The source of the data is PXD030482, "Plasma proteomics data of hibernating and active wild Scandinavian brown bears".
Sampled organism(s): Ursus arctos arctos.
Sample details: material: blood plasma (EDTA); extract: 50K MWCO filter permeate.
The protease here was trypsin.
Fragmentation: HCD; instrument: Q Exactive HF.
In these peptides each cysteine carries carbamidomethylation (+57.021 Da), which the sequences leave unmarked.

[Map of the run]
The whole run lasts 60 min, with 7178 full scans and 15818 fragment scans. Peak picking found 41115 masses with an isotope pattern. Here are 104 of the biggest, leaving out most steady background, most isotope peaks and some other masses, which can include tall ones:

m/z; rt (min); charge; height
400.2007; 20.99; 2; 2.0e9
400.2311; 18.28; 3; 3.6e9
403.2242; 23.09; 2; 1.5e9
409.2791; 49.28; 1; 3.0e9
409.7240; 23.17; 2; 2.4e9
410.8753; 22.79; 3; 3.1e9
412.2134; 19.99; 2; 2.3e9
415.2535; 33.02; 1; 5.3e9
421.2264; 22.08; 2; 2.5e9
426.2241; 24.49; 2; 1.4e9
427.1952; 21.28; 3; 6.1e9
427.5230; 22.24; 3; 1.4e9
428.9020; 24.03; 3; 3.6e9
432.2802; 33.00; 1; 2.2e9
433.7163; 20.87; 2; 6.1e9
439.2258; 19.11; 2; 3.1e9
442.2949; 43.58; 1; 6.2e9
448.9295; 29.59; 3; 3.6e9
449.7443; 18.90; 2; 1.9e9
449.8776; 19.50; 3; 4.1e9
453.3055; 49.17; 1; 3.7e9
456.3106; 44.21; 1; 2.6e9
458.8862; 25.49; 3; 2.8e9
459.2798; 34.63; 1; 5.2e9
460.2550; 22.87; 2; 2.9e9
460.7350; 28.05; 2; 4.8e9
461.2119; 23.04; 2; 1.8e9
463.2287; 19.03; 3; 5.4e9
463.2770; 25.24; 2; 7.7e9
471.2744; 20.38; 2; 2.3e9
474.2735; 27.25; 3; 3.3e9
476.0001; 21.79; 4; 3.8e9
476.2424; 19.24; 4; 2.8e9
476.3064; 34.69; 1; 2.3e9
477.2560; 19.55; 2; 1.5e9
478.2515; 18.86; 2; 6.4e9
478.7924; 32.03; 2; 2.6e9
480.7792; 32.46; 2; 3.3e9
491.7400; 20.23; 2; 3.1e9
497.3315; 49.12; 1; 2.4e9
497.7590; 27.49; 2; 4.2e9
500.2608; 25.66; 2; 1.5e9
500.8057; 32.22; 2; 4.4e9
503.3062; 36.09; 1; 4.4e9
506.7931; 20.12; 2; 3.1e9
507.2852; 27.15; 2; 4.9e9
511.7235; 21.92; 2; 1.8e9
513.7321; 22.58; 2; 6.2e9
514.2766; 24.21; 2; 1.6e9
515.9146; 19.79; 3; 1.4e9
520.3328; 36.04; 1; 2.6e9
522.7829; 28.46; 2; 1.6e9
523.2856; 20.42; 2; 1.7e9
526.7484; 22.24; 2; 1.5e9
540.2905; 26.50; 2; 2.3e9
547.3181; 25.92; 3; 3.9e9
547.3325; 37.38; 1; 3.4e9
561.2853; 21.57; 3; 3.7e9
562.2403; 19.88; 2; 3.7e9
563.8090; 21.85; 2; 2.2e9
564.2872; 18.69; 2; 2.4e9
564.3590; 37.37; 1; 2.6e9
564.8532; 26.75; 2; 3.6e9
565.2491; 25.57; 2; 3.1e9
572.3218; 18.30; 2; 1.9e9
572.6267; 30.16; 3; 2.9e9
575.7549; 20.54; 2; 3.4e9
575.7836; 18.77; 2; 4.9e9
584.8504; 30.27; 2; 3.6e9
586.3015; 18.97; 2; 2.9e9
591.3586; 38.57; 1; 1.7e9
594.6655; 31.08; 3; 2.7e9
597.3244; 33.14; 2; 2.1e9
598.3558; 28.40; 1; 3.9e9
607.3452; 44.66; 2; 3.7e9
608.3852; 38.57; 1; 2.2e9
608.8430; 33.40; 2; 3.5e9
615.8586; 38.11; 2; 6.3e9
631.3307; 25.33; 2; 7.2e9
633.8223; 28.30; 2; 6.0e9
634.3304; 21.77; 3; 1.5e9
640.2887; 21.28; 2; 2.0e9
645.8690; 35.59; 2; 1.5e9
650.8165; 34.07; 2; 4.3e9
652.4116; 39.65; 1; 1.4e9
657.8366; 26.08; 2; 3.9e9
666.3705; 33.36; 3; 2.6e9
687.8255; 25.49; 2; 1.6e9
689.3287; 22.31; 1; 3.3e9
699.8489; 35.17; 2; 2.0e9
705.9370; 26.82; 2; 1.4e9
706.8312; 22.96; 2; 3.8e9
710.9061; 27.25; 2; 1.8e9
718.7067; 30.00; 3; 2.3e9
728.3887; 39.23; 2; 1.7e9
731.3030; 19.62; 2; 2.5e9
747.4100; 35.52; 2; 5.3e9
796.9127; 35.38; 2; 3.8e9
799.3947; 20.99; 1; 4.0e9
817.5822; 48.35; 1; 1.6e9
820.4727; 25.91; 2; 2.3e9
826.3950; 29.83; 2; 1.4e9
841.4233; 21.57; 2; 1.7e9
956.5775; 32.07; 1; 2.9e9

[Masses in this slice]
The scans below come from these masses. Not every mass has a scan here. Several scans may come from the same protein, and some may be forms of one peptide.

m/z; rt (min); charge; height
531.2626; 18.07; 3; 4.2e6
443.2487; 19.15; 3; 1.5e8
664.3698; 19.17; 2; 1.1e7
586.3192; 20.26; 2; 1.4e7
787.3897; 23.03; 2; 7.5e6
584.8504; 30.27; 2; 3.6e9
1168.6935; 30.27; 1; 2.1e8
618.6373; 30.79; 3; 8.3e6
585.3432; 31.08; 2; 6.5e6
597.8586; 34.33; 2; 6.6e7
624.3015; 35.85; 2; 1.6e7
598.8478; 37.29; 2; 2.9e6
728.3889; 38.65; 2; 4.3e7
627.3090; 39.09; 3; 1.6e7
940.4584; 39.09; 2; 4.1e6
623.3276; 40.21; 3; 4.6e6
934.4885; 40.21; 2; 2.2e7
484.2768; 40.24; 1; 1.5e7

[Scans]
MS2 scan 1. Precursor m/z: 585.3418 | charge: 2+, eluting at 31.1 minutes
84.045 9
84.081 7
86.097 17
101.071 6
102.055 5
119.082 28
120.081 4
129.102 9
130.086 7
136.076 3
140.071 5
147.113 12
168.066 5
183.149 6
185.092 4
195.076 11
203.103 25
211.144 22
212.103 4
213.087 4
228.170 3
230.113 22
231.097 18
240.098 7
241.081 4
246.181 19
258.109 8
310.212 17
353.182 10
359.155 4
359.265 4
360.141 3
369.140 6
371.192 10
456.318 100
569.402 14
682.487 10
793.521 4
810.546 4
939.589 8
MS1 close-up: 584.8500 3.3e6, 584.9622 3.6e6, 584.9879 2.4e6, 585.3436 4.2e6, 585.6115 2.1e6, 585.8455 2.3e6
Interpretation: TQ[+0.9840]EQLIPLVK
Confidence in the match: good
Also possible: nothing close
From: Apolipoprotein A-II (APOA2, A0A384CVS6, Ursus maritimus)
Fragment annotation:
84.045 9 imm. E-H2O
84.081 7 imm. K-NH3
86.097 17 imm. L/I
101.071 6 imm. Q
102.055 5 imm. E
119.082 28 none
120.081 4 none
129.102 9 y1-H2O
130.086 7 y1-NH3
136.076 3 none
140.071 5 none
147.113 12 y1
168.066 5 none
183.149 6 internal-IP-CO
185.092 4 none
195.076 11 none
203.103 25 a2
211.144 22 internal-IP
212.103 4 none
213.087 4 b2-H2O
228.170 3 y2-H2O
230.113 22 internal-EQ-CO
231.097 18 b2
240.098 7 internal-EQ-H2O
241.081 4 none
246.181 19 y2
258.109 8 internal-EQ
310.212 17 internal-PLV
353.182 10 internal-EQL-H2O
359.155 4 none
359.265 4 y3
360.141 3 b3
369.140 6 none
371.192 10 internal-EQL
456.318 100 y4
569.402 14 y5
682.487 10 y6
793.521 4 y7-NH3
810.546 4 y7
939.589 8 y8

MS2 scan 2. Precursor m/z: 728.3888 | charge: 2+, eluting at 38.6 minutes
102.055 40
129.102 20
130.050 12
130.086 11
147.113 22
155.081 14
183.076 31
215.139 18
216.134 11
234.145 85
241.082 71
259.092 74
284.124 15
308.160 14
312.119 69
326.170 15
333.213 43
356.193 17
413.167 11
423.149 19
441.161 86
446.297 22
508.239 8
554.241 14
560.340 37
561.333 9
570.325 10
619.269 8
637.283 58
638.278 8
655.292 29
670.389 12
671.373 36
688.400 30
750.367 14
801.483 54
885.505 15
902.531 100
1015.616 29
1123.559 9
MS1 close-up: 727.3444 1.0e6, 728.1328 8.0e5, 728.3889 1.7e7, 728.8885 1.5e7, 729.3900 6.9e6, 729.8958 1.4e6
Interpretation: [-17.0265]-QAEELTLQNLVSK
Confidence in the match: firm
Also possible: nothing close
From: Apolipoprotein A-II (APOA2, A0A384CVS6, Ursus maritimus)
Fragment annotation:
102.055 40 imm. E
129.102 20 y1-H2O
130.050 12 none
130.086 11 y1-NH3
147.113 22 y1
155.081 14 a2
183.076 31 b2
215.139 18 internal-LT
216.134 11 y2-H2O
234.145 85 y2
241.082 71 internal-EE-H2O
259.092 74 internal-EE
284.124 15 a3
308.160 14 none
312.119 69 b3
326.170 15 none
333.213 43 y3
356.193 17 internal-LQN
413.167 11 a4
423.149 19 b4-H2O
441.161 86 b4
446.297 22 y4
508.239 8 none
554.241 14 b5
560.340 37 y5
561.333 9 none
570.325 10 none
619.269 8 none
637.283 58 b6-H2O
638.278 8 none
655.292 29 b6
670.389 12 y6-H2O
671.373 36 y6-NH3
688.400 30 y6
750.367 14 b7-H2O
801.483 54 y7
885.505 15 y8-NH3
902.531 100 y8
1015.616 29 y9
1123.559 9 b10

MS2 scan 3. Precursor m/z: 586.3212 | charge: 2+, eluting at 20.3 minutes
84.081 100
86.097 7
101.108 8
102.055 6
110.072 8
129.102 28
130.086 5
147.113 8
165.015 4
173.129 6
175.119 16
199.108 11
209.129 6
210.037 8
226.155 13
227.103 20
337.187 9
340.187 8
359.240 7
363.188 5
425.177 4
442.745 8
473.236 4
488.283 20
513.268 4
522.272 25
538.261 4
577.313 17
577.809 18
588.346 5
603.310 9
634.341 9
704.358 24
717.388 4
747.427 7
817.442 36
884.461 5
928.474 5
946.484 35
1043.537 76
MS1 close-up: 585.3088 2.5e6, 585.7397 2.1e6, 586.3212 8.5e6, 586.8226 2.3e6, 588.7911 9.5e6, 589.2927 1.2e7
Interpretation: KPELTDEALR
Confidence in the match: firm
Also possible: nothing close
From: Afamin (AFM, A0A452RML3, Ursus americanus)
Fragment annotation:
84.081 100 imm. K-NH3
86.097 7 imm. L/I
101.108 8 a1
102.055 6 imm. E
110.072 8 none
129.102 28 none
130.086 5 none
147.113 8 none
165.015 4 none
173.129 6 none
175.119 16 y1
199.108 11 internal-PE-CO
209.129 6 b2-NH3
210.037 8 none
226.155 13 b2
227.103 20 internal-PE
337.187 9 b3-H2O
340.187 8 internal-PEL
359.240 7 y3
363.188 5 none
425.177 4 none
442.745 8 none
473.236 4 none
488.283 20 y4
513.268 4 y9-H2O++
522.272 25 y9++
538.261 4 none
577.313 17 precursor-H2O++
577.809 18 precursor-NH3++
588.346 5 none
603.310 9 y5
634.341 9 none
704.358 24 y6
717.388 4 none
747.427 7 none
817.442 36 y7
884.461 5 none
928.474 5 y8-H2O
946.484 35 y8
1043.537 76 y9
Likely interfering peptide: ASEHLSALSEK (2+), giving y1 147.113, y3 363.188, b4 425.177, b5 538.261, y6 634.341, y7 747.427

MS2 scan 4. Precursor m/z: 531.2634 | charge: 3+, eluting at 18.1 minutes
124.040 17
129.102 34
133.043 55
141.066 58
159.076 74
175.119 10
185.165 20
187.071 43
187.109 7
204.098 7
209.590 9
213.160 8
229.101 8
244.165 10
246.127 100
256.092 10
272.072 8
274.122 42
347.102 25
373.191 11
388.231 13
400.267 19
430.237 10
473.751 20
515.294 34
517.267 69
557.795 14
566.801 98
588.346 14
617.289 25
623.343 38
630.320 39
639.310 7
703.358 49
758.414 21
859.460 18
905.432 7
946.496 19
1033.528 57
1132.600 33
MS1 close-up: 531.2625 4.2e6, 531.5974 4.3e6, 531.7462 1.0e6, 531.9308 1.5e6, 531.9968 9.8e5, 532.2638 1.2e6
Interpretation: GECIVSSTKDDRPK
Confidence in the match: firm
Also possible: nothing close
From: Afamin (AFM, A0A452RML3, Ursus americanus)
Fragment annotation:
124.040 17 none
129.102 34 y1-H2O
133.043 55 imm. C(cam)
141.066 58 none
159.076 74 a2
175.119 10 none
185.165 20 internal-IV-CO
187.071 43 b2
187.109 7 internal-VS
204.098 7 none
209.590 9 none
213.160 8 internal-IV
229.101 8 none
244.165 10 y2
246.127 100 internal-CI-CO
256.092 10 none
272.072 8 none
274.122 42 internal-CI
347.102 25 b3
373.191 11 internal-CIV
388.231 13 none
400.267 19 y3
430.237 10 y7++
473.751 20 y8++
515.294 34 y4
517.267 69 y9++
557.795 14 y10-H2O++
566.801 98 y10++
588.346 14 none
617.289 25 none
623.343 38 y11++
630.320 39 y5
639.310 7 none
703.358 49 y12++
758.414 21 y6
859.460 18 y7
905.432 7 none
946.496 19 y8
1033.528 57 y9
1132.600 33 y10

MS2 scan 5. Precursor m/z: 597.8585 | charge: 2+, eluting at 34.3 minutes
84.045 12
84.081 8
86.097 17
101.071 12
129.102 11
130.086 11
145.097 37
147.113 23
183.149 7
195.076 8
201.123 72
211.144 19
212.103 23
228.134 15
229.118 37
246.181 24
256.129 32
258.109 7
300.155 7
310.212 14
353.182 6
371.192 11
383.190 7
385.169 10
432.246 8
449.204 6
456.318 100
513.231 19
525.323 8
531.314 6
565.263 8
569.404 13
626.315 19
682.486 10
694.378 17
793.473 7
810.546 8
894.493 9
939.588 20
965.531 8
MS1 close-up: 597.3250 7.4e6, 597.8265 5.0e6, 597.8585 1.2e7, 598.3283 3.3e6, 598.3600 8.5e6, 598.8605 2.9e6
Compared with scan 1, this peptide measures about 25.03 Da heavier. Recurring here: that scan's y1, y2, y4, y5, y6, y7 and y8. Moved by the same mass: scan 1's b2 to 256.129, b3 to 385.169.
Interpretation: [+26.0157]-TQEQLIPLVK
Confidence in the match: good
Also possible: nothing close
From: Apolipoprotein A-II (APOA2, A0A384CVS6, Ursus maritimus)
Fragment annotation:
84.045 12 imm. E-H2O
84.081 8 imm. K-NH3
86.097 17 imm. L/I
101.071 12 imm. Q
129.102 11 y1-H2O
130.086 11 y1-NH3
145.097 37 none
147.113 23 y1
183.149 7 internal-IP-CO
195.076 8 none
201.123 72 none
211.144 19 internal-IP
212.103 23 none
228.134 15 a2
229.118 37 none
246.181 24 y2
256.129 32 b2
258.109 7 internal-QE
300.155 7 none
310.212 14 internal-PLV
353.182 6 internal-EQL-H2O
371.192 11 internal-EQL
383.190 7 none
385.169 10 b3
432.246 8 none
449.204 6 none
456.318 100 y4
513.231 19 b4
525.323 8 y9-H2O++
531.314 6 none
565.263 8 none
569.404 13 y5
626.315 19 b5
682.486 10 y6
694.378 17 none
793.473 7 none
810.546 8 y7
894.493 9 none
939.588 20 y8
965.531 8 none

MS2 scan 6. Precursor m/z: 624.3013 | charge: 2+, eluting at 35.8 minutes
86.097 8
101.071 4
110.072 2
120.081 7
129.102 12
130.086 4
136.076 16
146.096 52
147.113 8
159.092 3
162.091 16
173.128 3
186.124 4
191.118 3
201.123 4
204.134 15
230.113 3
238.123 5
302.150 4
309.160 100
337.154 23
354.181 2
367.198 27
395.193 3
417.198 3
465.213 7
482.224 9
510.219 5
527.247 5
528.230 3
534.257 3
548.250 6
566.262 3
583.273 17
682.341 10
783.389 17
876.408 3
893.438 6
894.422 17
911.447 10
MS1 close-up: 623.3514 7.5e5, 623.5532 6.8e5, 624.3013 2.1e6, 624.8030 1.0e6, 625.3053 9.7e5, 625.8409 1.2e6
Interpretation: [+26.0157]-YFQTVTDYGK
Confidence in the match: good
Also possible: nothing close
From: Apolipoprotein A-II (APOA2, A0A384CVS6, Ursus maritimus)
Fragment annotation:
86.097 8 none
101.071 4 imm. Q
110.072 2 none
120.081 7 imm. F
129.102 12 y1-H2O
130.086 4 y1-NH3
136.076 16 imm. Y
146.096 52 none
147.113 8 y1
159.092 3 none
162.091 16 a1
173.128 3 internal-TV-CO
186.124 4 y2-H2O
191.118 3 none
201.123 4 internal-TV
204.134 15 y2
230.113 3 internal-QT
238.123 5 none
302.150 4 none
309.160 100 a2
337.154 23 b2
354.181 2 none
367.198 27 y3
395.193 3 none
417.198 3 internal-TVTD
465.213 7 b3
482.224 9 y4
510.219 5 none
527.247 5 none
528.230 3 none
534.257 3 none
548.250 6 b4-H2O
566.262 3 b4
583.273 17 y5
682.341 10 y6
783.389 17 y7
876.408 3 none
893.438 6 y8-H2O
894.422 17 y8-NH3
911.447 10 y8

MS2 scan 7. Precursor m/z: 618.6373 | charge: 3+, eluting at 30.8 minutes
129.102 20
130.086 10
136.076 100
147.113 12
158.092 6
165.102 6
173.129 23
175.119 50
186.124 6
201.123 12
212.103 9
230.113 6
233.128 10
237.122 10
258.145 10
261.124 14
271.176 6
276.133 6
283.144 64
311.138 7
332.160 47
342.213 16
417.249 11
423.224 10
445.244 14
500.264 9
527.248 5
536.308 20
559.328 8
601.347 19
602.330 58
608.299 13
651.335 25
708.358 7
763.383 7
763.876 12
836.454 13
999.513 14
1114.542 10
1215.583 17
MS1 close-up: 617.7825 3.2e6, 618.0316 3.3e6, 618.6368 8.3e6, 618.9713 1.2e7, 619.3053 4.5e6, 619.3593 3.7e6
Interpretation: YFQTVTDYGKDLFEK
Confidence in the match: firm
Also possible: nothing close
From: Apolipoprotein A-II (APOA2, A0A384CVS6, Ursus maritimus)
Fragment annotation:
129.102 20 y1-H2O
130.086 10 y1-NH3
136.076 100 imm. Y
147.113 12 y1
158.092 6 none
165.102 6 none
173.129 23 internal-TV-CO
175.119 50 none
186.124 6 internal-GK
201.123 12 internal-TV
212.103 9 internal-QT-H2O
230.113 6 internal-QT
233.128 10 none
237.122 10 none
258.145 10 y2-H2O
261.124 14 none
271.176 6 none
276.133 6 internal-FQ
283.144 64 a2
311.138 7 b2
332.160 47 none
342.213 16 none
417.249 11 none
423.224 10 y3
445.244 14 none
500.264 9 y8++
527.248 5 none
536.308 20 y4
559.328 8 none
601.347 19 none
602.330 58 none
608.299 13 y10++
651.335 25 y5
708.358 7 y12++
763.383 7 y13-H2O++
763.876 12 y13-NH3++
836.454 13 y7
999.513 14 y8
1114.542 10 y9
1215.583 17 y10

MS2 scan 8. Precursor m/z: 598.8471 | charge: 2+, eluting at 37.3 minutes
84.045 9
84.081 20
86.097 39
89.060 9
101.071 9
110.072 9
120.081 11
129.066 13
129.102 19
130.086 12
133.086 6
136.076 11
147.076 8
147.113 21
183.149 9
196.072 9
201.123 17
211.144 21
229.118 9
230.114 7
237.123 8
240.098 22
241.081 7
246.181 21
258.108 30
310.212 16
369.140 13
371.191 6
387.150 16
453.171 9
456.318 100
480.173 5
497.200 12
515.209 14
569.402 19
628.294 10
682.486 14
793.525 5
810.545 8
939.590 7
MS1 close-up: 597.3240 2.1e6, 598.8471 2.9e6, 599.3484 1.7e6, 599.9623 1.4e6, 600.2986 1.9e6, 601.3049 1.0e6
Against scan 5, this peptide measures about 1.98 Da heavier. Shared peaks include that scan's y1, y2, y4, y5, y6, y7 and y8. Shifted by that mass: that scan's b2 to 258.108, b3 to 387.150, b4 to 515.209, b5 to 628.294.
Interpretation: [+27.9949]-TQEQLIPLVK
Confidence in the match: fair
Also possible: T[+27.9949]QEQLIPLVK (speculative)
From: Apolipoprotein A-II (APOA2, A0A384CVS6, Ursus maritimus)
Fragment annotation (first sequence):
84.045 9 imm. E-H2O
84.081 20 imm. K-NH3
86.097 39 imm. L/I
89.060 9 none
101.071 9 imm. Q
110.072 9 none
120.081 11 none
129.066 13 none
129.102 19 y1-H2O
130.086 12 y1-NH3
133.086 6 none
136.076 11 none
147.076 8 none
147.113 21 y1
183.149 9 internal-IP-CO
196.072 9 none
201.123 17 none
211.144 21 internal-IP
229.118 9 none
230.114 7 a2
237.123 8 none
240.098 22 b2-H2O
241.081 7 b2-NH3
246.181 21 y2
258.108 30 b2
310.212 16 internal-PLV
369.140 13 b3-H2O
371.191 6 internal-EQL
387.150 16 b3
453.171 9 none
456.318 100 y4
480.173 5 none
497.200 12 b4-H2O
515.209 14 b4
569.402 19 y5
628.294 10 b5
682.486 14 y6
793.525 5 y7-NH3
810.545 8 y7
939.590 7 y8

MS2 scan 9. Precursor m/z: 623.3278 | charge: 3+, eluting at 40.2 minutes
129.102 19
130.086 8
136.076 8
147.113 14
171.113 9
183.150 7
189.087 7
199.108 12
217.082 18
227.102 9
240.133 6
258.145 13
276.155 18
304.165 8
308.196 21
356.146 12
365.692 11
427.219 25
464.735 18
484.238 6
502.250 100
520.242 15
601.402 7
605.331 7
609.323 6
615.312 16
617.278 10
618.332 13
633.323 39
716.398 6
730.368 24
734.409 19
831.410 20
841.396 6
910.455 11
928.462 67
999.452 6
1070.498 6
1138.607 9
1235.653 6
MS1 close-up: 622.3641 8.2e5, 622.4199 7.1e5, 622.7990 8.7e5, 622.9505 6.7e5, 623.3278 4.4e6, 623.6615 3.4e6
Interpretation: TDVGFLPPLPTLDPEEK
Confidence in the match: firm
Also possible: nothing close
From: Afamin (AFM, A0A452RML3, Ursus americanus)
Fragment annotation:
129.102 19 y1-H2O
130.086 8 y1-NH3
136.076 8 none
147.113 14 y1
171.113 9 internal-PT-CO
183.150 7 none
189.087 7 a2
199.108 12 internal-PT
217.082 18 b2
227.102 9 internal-PE
240.133 6 none
258.145 13 y2-H2O
276.155 18 y2
304.165 8 internal-VGF
308.196 21 internal-LPP
356.146 12 internal-PEE
365.692 11 none
427.219 25 internal-PTLD
464.735 18 y8++
484.238 6 y4-H2O
502.250 100 y4
520.242 15 b5
601.402 7 none
605.331 7 a6
609.323 6 y11-H2O++
615.312 16 b6-H2O
617.278 10 y5
618.332 13 y11++
633.323 39 b6
716.398 6 none
730.368 24 none
734.409 19 none
831.410 20 y7
841.396 6 none
910.455 11 y8-H2O
928.462 67 y8
999.452 6 none
1070.498 6 none
1138.607 9 b11
1235.653 6 y11

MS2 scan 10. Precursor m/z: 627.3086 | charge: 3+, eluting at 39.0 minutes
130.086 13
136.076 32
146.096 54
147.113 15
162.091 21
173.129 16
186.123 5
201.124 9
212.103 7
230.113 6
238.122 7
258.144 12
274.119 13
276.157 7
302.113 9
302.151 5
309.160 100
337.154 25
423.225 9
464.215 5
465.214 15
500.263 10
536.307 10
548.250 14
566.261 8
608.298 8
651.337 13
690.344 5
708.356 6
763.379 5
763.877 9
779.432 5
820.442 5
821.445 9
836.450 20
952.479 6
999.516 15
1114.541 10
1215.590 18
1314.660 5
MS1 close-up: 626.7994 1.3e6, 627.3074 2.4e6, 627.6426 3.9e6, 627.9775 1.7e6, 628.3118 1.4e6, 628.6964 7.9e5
Relative to scan 7, the neutral mass is about 26.01 Da heavier. Recurring here: scan 7's y5, y7, y8, y8++, y9, y10, y10++ and y12++. Shifted by that mass: that scan's b2 to 337.154.
Interpretation: [+26.0157]-YFQTVTDYGKDLFEK
Confidence in the match: good
Also possible: nothing close
From: Apolipoprotein A-II (APOA2, A0A384CVS6, Ursus maritimus)
Fragment annotation:
130.086 13 y1-NH3
136.076 32 imm. Y
146.096 54 none
147.113 15 y1
162.091 21 a1
173.129 16 internal-TV-CO
186.123 5 internal-GK
201.124 9 internal-TV
212.103 7 internal-QT-H2O
230.113 6 internal-QT
238.122 7 none
258.144 12 y2-H2O
274.119 13 none
276.157 7 y2
302.113 9 none
302.151 5 none
309.160 100 a2
337.154 25 b2
423.225 9 y3
464.215 5 internal-DYGK
465.214 15 b3
500.263 10 y8++
536.307 10 y4
548.250 14 b4-H2O
566.261 8 b4
608.298 8 y10++
651.337 13 y5
690.344 5 none
708.356 6 y12++
763.379 5 y13-H2O++
763.877 9 y13-NH3++
779.432 5 y6
820.442 5 none
821.445 9 none
836.450 20 y7
952.479 6 none
999.516 15 y8
1114.541 10 y9
1215.590 18 y10
1314.660 5 y11

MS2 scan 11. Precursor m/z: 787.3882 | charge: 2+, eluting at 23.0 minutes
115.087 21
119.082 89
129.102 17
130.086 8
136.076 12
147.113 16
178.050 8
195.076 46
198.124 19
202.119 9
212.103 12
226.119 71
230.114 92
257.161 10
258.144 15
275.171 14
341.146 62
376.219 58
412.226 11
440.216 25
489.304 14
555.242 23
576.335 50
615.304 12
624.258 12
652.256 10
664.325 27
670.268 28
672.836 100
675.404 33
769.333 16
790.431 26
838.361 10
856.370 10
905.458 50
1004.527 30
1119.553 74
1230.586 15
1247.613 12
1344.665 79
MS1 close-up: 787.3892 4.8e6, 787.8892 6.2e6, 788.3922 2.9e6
Interpretation: TQPQDVDDVSITQK
Confidence in the match: firm
Also possible: nothing close
From: Afamin (AFM, A0A452RML3, Ursus americanus)
Fragment annotation:
115.087 21 none
119.082 89 none
129.102 17 y1-H2O
130.086 8 y1-NH3
136.076 12 none
147.113 16 y1
178.050 8 none
195.076 46 none
198.124 19 internal-QP-CO
202.119 9 a2
212.103 12 b2-H2O
226.119 71 internal-QP
230.114 92 b2
257.161 10 y2-H2O
258.144 15 y2-NH3
275.171 14 y2
341.146 62 internal-PQD
376.219 58 y3
412.226 11 none
440.216 25 internal-PQDV
489.304 14 y4
555.242 23 internal-PQDVD
576.335 50 y5
615.304 12 y11-H2O++
624.258 12 none
652.256 10 none
664.325 27 y12-NH3++
670.268 28 internal-PQDVDD
672.836 100 y12++
675.404 33 y6
769.333 16 none
790.431 26 y7
838.361 10 none
856.370 10 none
905.458 50 y8
1004.527 30 y9
1119.553 74 y10
1230.586 15 y11-NH3
1247.613 12 y11
1344.665 79 y12

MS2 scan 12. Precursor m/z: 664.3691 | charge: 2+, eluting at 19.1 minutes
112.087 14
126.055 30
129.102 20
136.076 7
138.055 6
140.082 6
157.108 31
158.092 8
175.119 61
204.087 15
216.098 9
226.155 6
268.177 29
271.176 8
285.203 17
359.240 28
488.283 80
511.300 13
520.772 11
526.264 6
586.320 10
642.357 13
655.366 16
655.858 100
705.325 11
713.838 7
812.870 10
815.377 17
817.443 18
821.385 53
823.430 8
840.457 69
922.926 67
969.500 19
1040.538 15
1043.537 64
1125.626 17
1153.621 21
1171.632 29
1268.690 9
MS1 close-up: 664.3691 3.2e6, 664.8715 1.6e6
Relative to scan 3, this peptide measures about 156.10 Da heavier. Shared peaks include scan 3's y1, y3, y4, y7 and y9.
Interpretation: RKPELTDEALR
Confidence in the match: firm
Also possible: nothing close
From: Afamin (AFM, A0A452RML3, Ursus americanus)
Fragment annotation:
112.087 14 imm. R-NH3
126.055 30 none
129.102 20 none
136.076 7 none
138.055 6 none
140.082 6 none
157.108 31 y1-H2O
158.092 8 y1-NH3
175.119 61 y1
204.087 15 none
216.098 9 none
226.155 6 internal-KP
268.177 29 b2-NH3
271.176 8 y2-NH3
285.203 17 b2
359.240 28 y3
488.283 80 y4
511.300 13 b4
520.772 11 b9++
526.264 6 none
586.320 10 y10++
642.357 13 none
655.366 16 precursor-H2O++
655.858 100 precursor-NH3++
705.325 11 none
713.838 7 none
812.870 10 none
815.377 17 none
817.443 18 y7
821.385 53 none
823.430 8 b7-NH3
840.457 69 b7
922.926 67 none
969.500 19 b8
1040.538 15 b9
1043.537 64 y9
1125.626 17 a10
1153.621 21 b10
1171.632 29 y10
1268.690 9 none

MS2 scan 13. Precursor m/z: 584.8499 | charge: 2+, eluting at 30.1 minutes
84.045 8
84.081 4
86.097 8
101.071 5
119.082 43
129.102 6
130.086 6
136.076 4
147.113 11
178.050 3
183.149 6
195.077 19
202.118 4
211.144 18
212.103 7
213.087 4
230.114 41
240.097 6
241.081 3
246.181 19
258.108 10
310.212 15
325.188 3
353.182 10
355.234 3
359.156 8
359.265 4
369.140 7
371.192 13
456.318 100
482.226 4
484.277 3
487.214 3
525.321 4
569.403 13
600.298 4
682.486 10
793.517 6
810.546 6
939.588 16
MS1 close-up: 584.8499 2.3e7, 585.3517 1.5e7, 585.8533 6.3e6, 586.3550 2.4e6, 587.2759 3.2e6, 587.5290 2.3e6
Against scan 1, this peptide measures about 0.98 Da lighter. Recurring here: scan 1's y1, y2, y3, y4, y5, y6, y7 and y8. Moved by the same mass: scan 1's b2 to 230.114, b3 to 359.156.
Interpretation: TQEQLIPLVK
Confidence in the match: firm
Also possible: nothing close
From: Apolipoprotein A-II (APOA2, A0A384CVS6, Ursus maritimus)
Fragment annotation:
84.045 8 imm. E-H2O
84.081 4 imm. K-NH3
86.097 8 imm. L/I
101.071 5 imm. Q
119.082 43 none
129.102 6 y1-H2O
130.086 6 y1-NH3
136.076 4 none
147.113 11 y1
178.050 3 none
183.149 6 internal-IP-CO
195.077 19 none
202.118 4 a2
211.144 18 internal-IP
212.103 7 b2-H2O
213.087 4 b2-NH3
230.114 41 b2
240.097 6 internal-QE-H2O
241.081 3 none
246.181 19 y2
258.108 10 internal-QE
310.212 15 internal-PLV
325.188 3 none
353.182 10 internal-EQL-H2O
355.234 3 internal-QLI
359.156 8 b3
359.265 4 y3
369.140 7 none
371.192 13 internal-EQL
456.318 100 y4
482.226 4 none
484.277 3 internal-EQLI
487.214 3 b4
525.321 4 y9-H2O++
569.403 13 y5
600.298 4 b5
682.486 10 y6
793.517 6 y7-NH3
810.546 6 y7
939.588 16 y8

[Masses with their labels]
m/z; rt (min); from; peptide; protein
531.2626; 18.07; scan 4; GECIVSSTKDDRPK; AFM
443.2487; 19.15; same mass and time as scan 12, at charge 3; RKPELTDEALR; AFM
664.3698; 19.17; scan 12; RKPELTDEALR; AFM
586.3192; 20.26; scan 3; KPELTDEALR; AFM
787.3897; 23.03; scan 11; TQPQDVDDVSITQK; AFM
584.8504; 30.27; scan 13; TQEQLIPLVK; APOA2
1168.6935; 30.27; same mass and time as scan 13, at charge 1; TQEQLIPLVK; APOA2
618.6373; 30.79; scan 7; YFQTVTDYGKDLFEK; APOA2
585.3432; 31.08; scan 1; TQ[+0.9840]EQLIPLVK; APOA2
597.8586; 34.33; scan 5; [+26.0157]-TQEQLIPLVK; APOA2
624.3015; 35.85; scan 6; [+26.0157]-YFQTVTDYGK; APOA2
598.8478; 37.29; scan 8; [+27.9949]-TQEQLIPLVK (site uncertain); APOA2
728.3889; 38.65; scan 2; [-17.0265]-QAEELTLQNLVSK; APOA2
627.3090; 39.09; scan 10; [+26.0157]-YFQTVTDYGKDLFEK; APOA2
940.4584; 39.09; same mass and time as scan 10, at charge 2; [+26.0157]-YFQTVTDYGKDLFEK; APOA2
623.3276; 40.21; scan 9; TDVGFLPPLPTLDPEEK; AFM
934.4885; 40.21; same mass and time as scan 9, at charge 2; TDVGFLPPLPTLDPEEK; AFM
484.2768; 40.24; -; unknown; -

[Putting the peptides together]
- Scans 1, 2, 5, 6, 7, 8, 10 and 13: 4 peptides of Apolipoprotein A-II (APOA2, A0A384CVS6, Ursus maritimus). These scans cover residues 24-51 and 68-77 of its 111 residues.
- Scans 3, 4, 9, 11 and 12: 5 peptides of Afamin (AFM, A0A452RML3, Ursus americanus). These scans cover residues 24-37, 131-147, 311-324 and 557-567 of its 604 residues.